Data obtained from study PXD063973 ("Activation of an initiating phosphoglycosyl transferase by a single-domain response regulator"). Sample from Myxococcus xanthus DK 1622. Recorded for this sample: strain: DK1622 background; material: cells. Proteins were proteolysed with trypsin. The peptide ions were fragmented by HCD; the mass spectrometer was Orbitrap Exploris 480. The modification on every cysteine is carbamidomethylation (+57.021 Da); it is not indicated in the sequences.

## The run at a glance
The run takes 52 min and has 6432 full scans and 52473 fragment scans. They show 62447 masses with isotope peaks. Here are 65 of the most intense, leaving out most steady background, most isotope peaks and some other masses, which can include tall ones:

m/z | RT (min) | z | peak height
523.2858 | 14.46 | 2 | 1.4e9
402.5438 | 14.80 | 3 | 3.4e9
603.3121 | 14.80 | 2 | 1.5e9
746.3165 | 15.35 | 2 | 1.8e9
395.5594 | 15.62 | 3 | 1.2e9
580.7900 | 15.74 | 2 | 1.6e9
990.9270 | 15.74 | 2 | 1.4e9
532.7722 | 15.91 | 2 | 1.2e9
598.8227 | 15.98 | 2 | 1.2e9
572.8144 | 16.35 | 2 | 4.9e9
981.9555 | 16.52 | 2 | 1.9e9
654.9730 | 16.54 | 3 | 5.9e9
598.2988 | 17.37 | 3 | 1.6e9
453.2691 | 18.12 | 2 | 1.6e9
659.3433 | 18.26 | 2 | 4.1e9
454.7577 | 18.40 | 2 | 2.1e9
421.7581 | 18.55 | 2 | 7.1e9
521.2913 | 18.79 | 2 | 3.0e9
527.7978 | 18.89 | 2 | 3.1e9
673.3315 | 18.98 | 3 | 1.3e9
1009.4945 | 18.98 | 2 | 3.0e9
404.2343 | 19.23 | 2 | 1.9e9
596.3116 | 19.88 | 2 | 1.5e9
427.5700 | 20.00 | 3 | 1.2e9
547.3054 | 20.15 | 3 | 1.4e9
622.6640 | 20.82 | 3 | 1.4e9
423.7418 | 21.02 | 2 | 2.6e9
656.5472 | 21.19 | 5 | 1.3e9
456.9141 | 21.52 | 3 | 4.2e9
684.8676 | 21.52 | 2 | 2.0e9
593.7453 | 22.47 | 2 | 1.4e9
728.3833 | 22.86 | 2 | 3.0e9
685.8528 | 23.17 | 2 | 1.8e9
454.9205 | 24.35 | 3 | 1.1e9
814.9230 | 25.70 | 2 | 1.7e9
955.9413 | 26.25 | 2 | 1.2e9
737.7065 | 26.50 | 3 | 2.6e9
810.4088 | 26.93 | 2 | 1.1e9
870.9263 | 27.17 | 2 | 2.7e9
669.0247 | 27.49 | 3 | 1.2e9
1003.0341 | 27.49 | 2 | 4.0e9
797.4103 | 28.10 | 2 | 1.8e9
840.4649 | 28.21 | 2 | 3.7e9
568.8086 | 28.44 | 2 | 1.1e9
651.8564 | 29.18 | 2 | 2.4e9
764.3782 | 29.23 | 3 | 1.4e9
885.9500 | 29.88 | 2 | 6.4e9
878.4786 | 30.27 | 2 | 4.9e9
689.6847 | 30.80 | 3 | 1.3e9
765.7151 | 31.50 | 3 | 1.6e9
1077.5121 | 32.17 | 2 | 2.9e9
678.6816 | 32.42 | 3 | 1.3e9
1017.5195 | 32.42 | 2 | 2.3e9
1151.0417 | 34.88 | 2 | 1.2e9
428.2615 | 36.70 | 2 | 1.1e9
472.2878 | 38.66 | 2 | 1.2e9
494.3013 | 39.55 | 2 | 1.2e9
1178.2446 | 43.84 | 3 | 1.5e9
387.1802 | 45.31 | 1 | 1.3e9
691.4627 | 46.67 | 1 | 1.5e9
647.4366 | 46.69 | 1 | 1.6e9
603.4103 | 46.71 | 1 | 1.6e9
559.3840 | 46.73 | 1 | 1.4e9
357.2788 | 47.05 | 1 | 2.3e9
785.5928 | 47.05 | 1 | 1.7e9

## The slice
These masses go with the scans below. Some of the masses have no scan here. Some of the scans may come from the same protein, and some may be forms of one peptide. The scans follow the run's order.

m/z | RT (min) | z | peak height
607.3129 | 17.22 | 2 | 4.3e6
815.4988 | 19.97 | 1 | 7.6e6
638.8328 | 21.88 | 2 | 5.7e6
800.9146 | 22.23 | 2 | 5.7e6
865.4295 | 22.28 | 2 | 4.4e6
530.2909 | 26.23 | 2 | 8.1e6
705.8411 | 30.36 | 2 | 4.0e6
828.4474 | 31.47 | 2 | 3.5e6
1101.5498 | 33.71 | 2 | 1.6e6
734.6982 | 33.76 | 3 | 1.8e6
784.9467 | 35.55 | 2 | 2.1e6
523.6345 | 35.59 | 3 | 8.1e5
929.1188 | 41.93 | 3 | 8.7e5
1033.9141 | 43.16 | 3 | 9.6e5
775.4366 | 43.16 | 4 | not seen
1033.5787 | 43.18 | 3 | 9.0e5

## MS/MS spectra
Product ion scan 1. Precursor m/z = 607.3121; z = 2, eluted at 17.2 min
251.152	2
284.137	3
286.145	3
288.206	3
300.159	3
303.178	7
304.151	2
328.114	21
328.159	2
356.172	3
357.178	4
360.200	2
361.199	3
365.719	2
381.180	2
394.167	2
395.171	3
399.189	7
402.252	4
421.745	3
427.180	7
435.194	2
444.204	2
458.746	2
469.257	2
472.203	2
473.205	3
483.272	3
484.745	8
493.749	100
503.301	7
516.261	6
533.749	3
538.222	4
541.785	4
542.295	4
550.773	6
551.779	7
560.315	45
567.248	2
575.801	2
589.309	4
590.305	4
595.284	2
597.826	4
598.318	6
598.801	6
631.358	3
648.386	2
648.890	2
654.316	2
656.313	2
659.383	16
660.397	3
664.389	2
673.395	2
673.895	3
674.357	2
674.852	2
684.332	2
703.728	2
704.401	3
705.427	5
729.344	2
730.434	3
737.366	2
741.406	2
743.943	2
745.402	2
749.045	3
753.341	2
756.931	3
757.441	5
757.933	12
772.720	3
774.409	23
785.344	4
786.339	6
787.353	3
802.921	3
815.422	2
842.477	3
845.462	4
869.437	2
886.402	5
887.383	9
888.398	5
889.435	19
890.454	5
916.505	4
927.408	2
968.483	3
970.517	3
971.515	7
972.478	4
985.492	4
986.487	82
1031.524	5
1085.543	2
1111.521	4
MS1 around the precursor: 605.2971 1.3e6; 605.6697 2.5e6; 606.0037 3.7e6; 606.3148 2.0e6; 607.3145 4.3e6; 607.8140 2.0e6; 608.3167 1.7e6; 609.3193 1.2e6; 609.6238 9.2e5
Peaks accounted for:
303.178 y3
402.252 y4
503.301 y5
560.315 y6
659.383 y7
774.409 y8
889.435 y9
986.487 y10
493.749 y10²⁺
550.773 y11²⁺
654.316 b6
286.145 y3-NH3
542.295 y6-H2O
968.483 y10-H2O
484.745 y10-H2O²⁺
538.222 b5-NH3
598.318 parent-H2O²⁺
598.801 parent-NH3²⁺
328.114 internal-PDD
427.180 internal-PDDV
Candidate peptides:
1) LNPDDVGTVAGR (prob. 99%)

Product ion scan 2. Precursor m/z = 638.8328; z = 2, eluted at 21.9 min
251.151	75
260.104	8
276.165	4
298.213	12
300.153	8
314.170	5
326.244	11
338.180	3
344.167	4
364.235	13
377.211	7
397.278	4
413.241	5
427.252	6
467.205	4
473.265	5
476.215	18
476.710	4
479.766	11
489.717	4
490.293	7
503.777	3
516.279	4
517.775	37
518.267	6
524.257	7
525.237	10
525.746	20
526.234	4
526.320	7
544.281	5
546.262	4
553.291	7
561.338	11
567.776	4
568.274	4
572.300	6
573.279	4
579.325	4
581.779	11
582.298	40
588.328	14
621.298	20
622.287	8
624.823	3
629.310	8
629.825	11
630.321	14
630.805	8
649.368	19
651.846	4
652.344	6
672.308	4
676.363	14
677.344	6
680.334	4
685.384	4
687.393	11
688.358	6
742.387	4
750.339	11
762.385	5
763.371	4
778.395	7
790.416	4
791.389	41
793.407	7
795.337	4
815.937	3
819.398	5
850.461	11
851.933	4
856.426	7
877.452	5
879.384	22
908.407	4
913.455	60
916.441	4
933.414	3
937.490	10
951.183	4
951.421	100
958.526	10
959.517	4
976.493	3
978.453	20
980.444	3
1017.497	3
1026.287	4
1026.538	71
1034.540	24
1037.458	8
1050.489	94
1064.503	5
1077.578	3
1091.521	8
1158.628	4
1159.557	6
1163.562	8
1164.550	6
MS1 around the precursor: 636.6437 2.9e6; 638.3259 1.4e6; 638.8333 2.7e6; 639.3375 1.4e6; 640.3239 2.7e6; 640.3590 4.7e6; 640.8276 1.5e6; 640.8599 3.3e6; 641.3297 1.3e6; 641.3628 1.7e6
Peaks accounted for:
276.165 y2
377.211 y3
490.293 y4
561.338 y5
676.363 y6
791.389 y7
951.421 y8
476.215 y8²⁺
1050.489 y9
525.746 y9²⁺
1163.562 y10
582.298 y10²⁺
326.244 b3
473.265 y4-NH3
933.414 y8-H2O
467.205 y8-H2O²⁺
573.279 y10-H2O²⁺
629.825 parent-H2O²⁺
630.321 parent-NH3²⁺
300.153 internal-DAL
Candidate peptides:
1) ILVCDDALTTR (prob. 99%)

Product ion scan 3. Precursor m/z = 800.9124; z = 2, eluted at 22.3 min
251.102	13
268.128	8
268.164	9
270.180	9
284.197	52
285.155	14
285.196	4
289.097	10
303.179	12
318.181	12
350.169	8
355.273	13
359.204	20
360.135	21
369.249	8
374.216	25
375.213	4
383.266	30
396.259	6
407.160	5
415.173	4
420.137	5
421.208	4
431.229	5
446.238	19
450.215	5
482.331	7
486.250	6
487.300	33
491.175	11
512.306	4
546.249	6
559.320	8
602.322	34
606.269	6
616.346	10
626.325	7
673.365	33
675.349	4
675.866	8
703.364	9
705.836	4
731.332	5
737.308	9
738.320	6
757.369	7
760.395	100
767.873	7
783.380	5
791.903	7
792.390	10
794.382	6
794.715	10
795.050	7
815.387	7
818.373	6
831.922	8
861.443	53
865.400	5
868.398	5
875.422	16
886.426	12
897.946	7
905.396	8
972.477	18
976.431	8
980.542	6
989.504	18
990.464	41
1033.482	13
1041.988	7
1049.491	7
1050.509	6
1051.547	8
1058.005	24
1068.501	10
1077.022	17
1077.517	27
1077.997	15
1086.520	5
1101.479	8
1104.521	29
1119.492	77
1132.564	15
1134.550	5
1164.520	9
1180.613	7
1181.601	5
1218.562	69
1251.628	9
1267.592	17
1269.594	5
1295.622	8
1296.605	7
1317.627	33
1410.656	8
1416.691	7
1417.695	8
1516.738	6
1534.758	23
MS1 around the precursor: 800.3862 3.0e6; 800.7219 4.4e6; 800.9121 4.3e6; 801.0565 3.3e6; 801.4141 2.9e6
Peaks accounted for:
359.204 y3
446.238 y4
559.320 y5
616.346 y6
760.395 y8
875.422 y9
1119.492 y11
1218.562 y12
1317.627 y13
1416.691 y14
284.197 b3
383.266 b4
482.331 b5
1101.479 y11-H2O
355.273 a4
791.903 parent-H2O²⁺
270.180 internal-AVV
369.249 internal-AVVV
1417.695 y14+i
Candidate peptides:
1) IAVVVEDDGSGLSPSR (prob. 99%)
Probably co-isolated: FVACQMKPAVYDQTSADIAAGR (3+), giving y3 303.179, b3 318.181, y4 374.216, y5 487.300, y6 602.322, b5 606.269, y7 673.365, b6 737.308, y9 861.443, y10 989.504, b10 1132.564, y12 1267.592, b11 1295.622, b12 1410.656, y15 1534.758

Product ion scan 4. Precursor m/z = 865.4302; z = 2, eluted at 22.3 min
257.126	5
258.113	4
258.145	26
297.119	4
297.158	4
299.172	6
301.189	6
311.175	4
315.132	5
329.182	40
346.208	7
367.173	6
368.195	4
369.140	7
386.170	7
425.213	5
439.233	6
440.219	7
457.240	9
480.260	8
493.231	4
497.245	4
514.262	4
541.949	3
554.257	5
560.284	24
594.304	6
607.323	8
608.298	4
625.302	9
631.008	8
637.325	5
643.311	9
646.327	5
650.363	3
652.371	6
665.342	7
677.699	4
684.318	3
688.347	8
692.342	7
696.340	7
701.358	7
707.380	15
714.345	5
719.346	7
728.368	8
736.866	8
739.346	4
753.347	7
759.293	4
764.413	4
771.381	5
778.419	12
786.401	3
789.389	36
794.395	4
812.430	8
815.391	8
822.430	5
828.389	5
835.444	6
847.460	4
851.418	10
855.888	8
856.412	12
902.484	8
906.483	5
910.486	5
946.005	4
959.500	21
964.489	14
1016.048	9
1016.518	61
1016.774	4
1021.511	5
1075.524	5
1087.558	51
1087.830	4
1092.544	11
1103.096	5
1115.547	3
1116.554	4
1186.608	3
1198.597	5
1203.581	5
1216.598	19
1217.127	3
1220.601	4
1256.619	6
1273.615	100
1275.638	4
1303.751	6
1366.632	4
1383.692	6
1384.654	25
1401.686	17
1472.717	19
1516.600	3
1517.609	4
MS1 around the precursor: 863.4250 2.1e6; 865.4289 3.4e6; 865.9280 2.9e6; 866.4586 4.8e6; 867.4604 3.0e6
Peaks accounted for: no ion series assigned
Candidate peptides: not identified

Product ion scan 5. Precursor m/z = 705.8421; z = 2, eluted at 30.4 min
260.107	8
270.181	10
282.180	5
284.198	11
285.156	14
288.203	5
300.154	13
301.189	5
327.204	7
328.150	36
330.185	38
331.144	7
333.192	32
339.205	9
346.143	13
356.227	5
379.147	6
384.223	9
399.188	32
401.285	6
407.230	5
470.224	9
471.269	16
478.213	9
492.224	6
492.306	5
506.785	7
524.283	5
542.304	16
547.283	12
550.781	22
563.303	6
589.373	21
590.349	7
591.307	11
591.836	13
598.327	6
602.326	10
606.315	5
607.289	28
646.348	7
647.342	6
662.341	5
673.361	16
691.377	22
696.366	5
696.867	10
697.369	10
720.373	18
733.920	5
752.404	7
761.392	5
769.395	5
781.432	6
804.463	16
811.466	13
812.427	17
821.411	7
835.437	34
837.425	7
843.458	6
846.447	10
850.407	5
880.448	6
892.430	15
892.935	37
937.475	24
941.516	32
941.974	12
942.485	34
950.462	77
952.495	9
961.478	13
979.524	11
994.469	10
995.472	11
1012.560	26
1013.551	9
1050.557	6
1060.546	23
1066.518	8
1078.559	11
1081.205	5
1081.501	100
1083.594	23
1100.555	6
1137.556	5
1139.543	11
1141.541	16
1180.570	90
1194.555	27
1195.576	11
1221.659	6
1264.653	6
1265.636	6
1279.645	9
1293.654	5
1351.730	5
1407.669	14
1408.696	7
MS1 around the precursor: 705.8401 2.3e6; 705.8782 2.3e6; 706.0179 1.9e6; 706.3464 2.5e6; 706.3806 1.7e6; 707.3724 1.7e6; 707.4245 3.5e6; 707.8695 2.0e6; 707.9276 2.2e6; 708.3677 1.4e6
Peaks accounted for:
288.203 y2
401.285 y3
589.373 y5
835.437 y7
950.462 y8
1081.501 y9
1180.570 y10
1279.645 y11
330.185 b3
346.143 internal-VMD
Candidate peptides:
1) MVVMDMDSTLIR (prob. 99%)
Probably co-isolated: LGVFGSWEQPYK (2+), giving b3 270.181, y3 407.230, y6 850.407, y8 994.469

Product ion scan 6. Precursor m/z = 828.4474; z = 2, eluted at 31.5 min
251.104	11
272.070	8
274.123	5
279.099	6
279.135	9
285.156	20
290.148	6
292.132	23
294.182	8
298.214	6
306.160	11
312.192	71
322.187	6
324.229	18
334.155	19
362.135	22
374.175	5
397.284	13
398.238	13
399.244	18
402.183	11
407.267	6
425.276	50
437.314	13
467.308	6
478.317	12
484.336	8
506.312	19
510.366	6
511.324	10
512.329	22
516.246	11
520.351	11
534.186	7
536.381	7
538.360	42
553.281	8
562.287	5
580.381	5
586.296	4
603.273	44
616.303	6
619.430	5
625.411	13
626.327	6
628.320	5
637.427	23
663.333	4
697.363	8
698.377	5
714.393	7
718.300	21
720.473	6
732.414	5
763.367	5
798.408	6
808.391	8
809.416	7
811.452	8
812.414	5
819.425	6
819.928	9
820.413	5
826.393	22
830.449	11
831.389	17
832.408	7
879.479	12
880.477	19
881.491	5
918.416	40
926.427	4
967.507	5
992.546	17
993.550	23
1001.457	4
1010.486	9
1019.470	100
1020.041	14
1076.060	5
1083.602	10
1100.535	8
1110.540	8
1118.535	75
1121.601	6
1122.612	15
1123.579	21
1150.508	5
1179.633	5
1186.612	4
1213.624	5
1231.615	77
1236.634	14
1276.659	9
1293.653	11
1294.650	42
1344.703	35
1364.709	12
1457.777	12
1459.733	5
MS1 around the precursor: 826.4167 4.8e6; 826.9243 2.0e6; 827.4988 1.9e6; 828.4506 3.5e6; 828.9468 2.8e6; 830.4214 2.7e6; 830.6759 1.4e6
Peaks accounted for:
290.148 y2
516.246 y4
603.273 y5
718.300 y6
831.389 y7
918.416 y8
1019.470 y9
1118.535 y10
1231.615 y11
1344.703 y12
1457.777 y13
312.192 b3
425.276 b4
538.360 b5
637.427 b6
1001.457 y9-H2O
294.182 b3-H2O
407.267 b4-H2O
520.351 b5-H2O
720.473 b7-H2O
397.284 a4
510.366 a5
819.928 parent-NH3²⁺
324.229 internal-PII
437.314 internal-PIIL
536.381 internal-PIILV
Candidate peptides:
1) TPIILVTSLDSPEDR (prob. 99%)

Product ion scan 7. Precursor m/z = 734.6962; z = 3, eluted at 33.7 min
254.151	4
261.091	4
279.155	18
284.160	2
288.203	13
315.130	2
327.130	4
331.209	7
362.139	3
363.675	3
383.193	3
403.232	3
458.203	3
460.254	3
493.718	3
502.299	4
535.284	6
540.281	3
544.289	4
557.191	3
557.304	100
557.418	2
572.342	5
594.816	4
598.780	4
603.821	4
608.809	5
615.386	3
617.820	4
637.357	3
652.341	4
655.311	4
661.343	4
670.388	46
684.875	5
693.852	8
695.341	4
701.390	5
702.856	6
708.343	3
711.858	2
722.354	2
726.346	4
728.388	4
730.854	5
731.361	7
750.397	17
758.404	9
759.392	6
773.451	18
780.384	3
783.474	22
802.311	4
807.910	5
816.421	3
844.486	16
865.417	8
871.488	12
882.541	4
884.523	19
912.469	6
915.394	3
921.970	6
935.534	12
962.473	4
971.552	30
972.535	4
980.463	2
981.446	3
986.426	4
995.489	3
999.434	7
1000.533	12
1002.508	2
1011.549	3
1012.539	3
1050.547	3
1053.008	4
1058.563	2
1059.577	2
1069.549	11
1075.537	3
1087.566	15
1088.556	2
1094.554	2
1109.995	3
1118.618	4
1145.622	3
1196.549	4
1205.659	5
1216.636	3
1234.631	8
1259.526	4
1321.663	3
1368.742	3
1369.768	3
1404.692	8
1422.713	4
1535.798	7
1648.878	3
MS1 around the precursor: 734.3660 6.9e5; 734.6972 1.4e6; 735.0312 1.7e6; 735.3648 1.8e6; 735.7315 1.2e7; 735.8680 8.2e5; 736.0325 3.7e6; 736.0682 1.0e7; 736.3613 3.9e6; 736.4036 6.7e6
Peaks accounted for:
288.203 y2
403.232 y3
502.299 y4
615.386 y5
773.451 y7
844.486 y8
1058.563 y10
1145.622 y11
1216.636 y12
261.091 b2
802.311 b9
915.394 b10
986.426 b11
1259.526 b14
962.473 y21-H2O²⁺
Candidate peptides:
1) MEPGGDSAGLAASDVAGTLVDLR (prob. 90%)

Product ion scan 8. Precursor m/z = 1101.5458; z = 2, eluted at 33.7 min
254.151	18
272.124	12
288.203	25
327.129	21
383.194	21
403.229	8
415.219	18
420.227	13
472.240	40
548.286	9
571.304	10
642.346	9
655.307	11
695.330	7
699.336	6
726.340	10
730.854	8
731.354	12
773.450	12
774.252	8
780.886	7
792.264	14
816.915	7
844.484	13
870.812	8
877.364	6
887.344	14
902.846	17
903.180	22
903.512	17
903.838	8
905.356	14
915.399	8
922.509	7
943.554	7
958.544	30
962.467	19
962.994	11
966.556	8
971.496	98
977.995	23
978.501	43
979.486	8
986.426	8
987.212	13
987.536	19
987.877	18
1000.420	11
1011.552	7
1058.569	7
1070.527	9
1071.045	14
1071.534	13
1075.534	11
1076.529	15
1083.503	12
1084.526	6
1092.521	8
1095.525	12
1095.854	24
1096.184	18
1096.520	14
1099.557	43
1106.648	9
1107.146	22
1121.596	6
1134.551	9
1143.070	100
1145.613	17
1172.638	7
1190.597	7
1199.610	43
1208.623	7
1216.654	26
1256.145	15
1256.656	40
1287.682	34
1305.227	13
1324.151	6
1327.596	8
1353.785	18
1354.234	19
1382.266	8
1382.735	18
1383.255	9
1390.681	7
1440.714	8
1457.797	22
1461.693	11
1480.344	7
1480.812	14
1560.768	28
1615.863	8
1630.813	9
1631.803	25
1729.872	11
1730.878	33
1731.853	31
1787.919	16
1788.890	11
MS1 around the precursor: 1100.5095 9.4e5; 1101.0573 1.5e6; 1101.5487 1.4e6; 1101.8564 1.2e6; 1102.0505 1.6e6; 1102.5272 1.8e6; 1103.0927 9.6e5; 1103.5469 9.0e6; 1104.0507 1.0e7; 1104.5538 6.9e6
The same neutral mass as scan 7, at another charge and at about the same time. Recurring here: that scan's b11, y2, y3, y7, y8, y10, y11 and y12.
Peaks accounted for:
288.203 y2
403.229 y3
773.450 y7
844.484 y8
943.554 y9
1058.569 y10
1145.613 y11
1216.654 y12
1287.682 y13
1457.797 y15
1615.863 y17
1730.878 y18
1787.919 y19
971.496 y21²⁺
915.399 b10
986.426 b11
1199.610 y12-NH3
962.994 y21-NH3²⁺
1092.521 parent-H2O²⁺
327.129 internal-PGGD
Candidate peptides:
1) MEPGGDSAGLAASDVAGTLVDLR (prob. 90%)

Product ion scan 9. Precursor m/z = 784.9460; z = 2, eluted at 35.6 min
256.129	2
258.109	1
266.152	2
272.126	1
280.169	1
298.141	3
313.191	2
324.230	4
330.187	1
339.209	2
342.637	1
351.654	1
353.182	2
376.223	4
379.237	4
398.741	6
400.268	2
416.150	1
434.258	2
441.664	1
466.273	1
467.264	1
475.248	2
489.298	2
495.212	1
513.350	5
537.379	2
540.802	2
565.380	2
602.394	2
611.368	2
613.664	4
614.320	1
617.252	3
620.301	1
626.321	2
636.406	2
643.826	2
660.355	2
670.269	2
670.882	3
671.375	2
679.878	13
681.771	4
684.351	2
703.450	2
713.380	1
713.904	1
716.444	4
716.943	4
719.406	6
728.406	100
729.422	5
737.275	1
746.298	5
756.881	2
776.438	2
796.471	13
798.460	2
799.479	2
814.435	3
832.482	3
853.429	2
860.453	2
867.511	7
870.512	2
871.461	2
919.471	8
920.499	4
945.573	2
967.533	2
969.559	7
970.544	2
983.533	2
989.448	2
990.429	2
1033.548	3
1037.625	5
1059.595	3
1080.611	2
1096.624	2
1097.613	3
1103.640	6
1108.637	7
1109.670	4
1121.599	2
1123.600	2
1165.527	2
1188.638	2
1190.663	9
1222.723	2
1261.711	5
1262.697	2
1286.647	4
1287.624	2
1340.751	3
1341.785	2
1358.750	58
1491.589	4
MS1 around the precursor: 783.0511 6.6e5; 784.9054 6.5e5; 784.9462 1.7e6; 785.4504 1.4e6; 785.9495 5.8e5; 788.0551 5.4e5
Peaks accounted for:
376.223 y4
489.298 y5
602.394 y6
703.450 y7
832.482 y8
945.573 y9
1103.640 y11
1190.663 y12
1261.711 y13
1358.750 y14
679.878 y14²⁺
728.406 y15²⁺
379.237 b4
466.273 b5
967.533 b10
1080.611 b11
1340.751 y14-H2O
670.882 y14-H2O²⁺
671.375 y14-NH3²⁺
719.406 b8-H2O
1262.697 b13-H2O
776.438 parent-NH3²⁺
256.129 internal-PAS
266.152 internal-PPA
353.182 internal-PPAS
Candidate peptides:
1) LPPASGTLETLLSAAK (prob. 99%)

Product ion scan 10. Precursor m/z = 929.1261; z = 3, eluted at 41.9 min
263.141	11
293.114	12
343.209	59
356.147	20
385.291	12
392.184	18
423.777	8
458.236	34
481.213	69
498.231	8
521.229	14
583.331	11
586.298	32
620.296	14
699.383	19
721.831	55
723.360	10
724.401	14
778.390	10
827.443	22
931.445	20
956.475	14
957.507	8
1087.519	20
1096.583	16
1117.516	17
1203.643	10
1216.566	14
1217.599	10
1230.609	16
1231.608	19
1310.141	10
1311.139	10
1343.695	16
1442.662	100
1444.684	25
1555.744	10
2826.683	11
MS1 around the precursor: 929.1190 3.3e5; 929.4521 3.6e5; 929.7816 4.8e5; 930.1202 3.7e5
Peaks accounted for:
343.209 y3
458.236 y4
586.298 y5
699.383 y6
827.443 y7
956.475 y8
1087.519 y9
1216.566 y10
1442.662 y12
721.831 y12²⁺
1555.744 y13
778.390 y13²⁺
263.141 b2
392.184 b3
620.296 b5
931.445 b8
1117.516 b9
1230.609 b10
1343.695 b11
293.114 internal-YE
356.147 internal-PEE
521.229 internal-YEVE
724.401 internal-PVDWLL
1231.608 b10+i
Candidate peptides:
1) VYEVEPVDWLLPEEMEQLQDPAR (prob. 90%)

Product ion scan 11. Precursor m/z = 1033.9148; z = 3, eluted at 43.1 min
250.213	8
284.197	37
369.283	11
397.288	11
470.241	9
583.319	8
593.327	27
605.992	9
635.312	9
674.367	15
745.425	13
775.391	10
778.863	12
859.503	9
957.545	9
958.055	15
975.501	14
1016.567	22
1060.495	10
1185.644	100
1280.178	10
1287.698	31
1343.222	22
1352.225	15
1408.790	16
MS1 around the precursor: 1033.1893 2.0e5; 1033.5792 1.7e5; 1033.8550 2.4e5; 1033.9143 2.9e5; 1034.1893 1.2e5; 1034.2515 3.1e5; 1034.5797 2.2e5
Peaks accounted for:
745.425 y7
975.501 y9
1185.644 y11
593.327 y11²⁺
1016.567 y19²⁺
1287.698 y25²⁺
284.197 b3
397.288 b4
957.545 b19²⁺
1343.222 y26-NH3²⁺
369.283 a4
958.055 b19²⁺+i
Candidate peptides:
1) VALLQGLDASVVHQLAANLPLTEGAETLVR as its M+1 isotope (prob. 60%)

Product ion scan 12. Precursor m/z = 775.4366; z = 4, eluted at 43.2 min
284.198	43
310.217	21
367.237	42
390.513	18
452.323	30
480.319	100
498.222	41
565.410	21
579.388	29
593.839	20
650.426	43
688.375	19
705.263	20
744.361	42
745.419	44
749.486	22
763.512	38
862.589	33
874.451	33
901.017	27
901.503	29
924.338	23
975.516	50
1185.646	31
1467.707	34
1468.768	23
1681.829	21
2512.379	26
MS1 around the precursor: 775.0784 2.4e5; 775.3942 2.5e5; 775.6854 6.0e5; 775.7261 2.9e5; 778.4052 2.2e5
Peaks accounted for:
745.419 y7
874.451 y8
975.516 y9
1185.646 y11
901.503 y26³⁺
284.198 b3
901.017 b18²⁺
Candidate peptides:
1) VALLQGLDASVVHQLAANLPLTEGAETLVR (prob. 60%)

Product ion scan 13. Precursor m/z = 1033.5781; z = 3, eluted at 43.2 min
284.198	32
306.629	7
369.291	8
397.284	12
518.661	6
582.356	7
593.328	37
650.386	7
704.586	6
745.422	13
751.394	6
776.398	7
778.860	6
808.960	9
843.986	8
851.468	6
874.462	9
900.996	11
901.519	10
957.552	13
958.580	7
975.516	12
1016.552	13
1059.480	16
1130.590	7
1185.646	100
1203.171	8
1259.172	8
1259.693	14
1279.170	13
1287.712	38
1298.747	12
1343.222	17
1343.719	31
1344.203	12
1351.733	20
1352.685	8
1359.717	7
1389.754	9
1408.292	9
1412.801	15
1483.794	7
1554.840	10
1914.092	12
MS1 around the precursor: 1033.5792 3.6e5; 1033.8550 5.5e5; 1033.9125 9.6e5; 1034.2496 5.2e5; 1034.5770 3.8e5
Peaks accounted for:
745.422 y7
874.462 y8
975.516 y9
1185.646 y11
593.328 y11²⁺
1298.747 y12
1412.801 y13
1483.794 y14
1554.840 y15
1016.552 y19²⁺
1259.172 y24²⁺
1287.712 y25²⁺
1351.733 y26²⁺
1408.292 y27²⁺
284.198 b3
397.284 b4
582.356 b6
843.986 b17²⁺
900.996 b18²⁺
1914.092 b19
957.552 b19²⁺
1279.170 y25-NH3²⁺
1343.222 y26-NH3²⁺
369.291 a4
1343.719 y26-NH3²⁺+i
Candidate peptides:
1) VALLQGLDASVVHQLAANLPLTEGAETLVR (prob. 90%)

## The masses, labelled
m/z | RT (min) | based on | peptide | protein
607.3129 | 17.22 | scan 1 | LNPDDVGTVAGR | cheA4
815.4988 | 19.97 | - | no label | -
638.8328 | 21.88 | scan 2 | ILVCDDALTTR | cheA4
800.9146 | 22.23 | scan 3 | IAVVVEDDGSGLSPSR | cheA4
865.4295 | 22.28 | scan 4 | no label | -
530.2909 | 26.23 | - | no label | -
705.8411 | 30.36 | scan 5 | MVVMDMDSTLIR | serB
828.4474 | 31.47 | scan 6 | TPIILVTSLDSPEDR | cheA4
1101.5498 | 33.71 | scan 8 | MEPGGDSAGLAASDVAGTLVDLR | cheA4
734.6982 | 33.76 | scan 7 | MEPGGDSAGLAASDVAGTLVDLR | cheA4
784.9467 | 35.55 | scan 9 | LPPASGTLETLLSAAK | serB
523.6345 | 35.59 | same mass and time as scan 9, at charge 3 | LPPASGTLETLLSAAK | serB
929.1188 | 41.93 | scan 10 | VYEVEPVDWLLPEEMEQLQDPAR | DUF1449 family protein (Q1D6G3)
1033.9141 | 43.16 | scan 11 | VALLQGLDASVVHQLAANLPLTEGAETLVR as its M+1 isotope (uncertain) | serB, if the peptide is right
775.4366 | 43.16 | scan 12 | VALLQGLDASVVHQLAANLPLTEGAETLVR (uncertain) | serB, if the peptide is right
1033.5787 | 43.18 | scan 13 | VALLQGLDASVVHQLAANLPLTEGAETLVR | serB

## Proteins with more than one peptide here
- Scans 1, 2, 3, 6, 7 and 8: 5 peptides of histidine kinase (cheA4, Q1D8X0). These scans cover residues 207-229, 478-493, 604-615, 729-739 and 801-815 of its 848 residues.
- Scans 5, 9 and 13: 3 peptides of Phosphoserine phosphatase (serB, Q1DDC4). These scans cover residues 56-71, 181-192 and 231-260 of its 399 residues. Scans 11 and 12 may belong here too.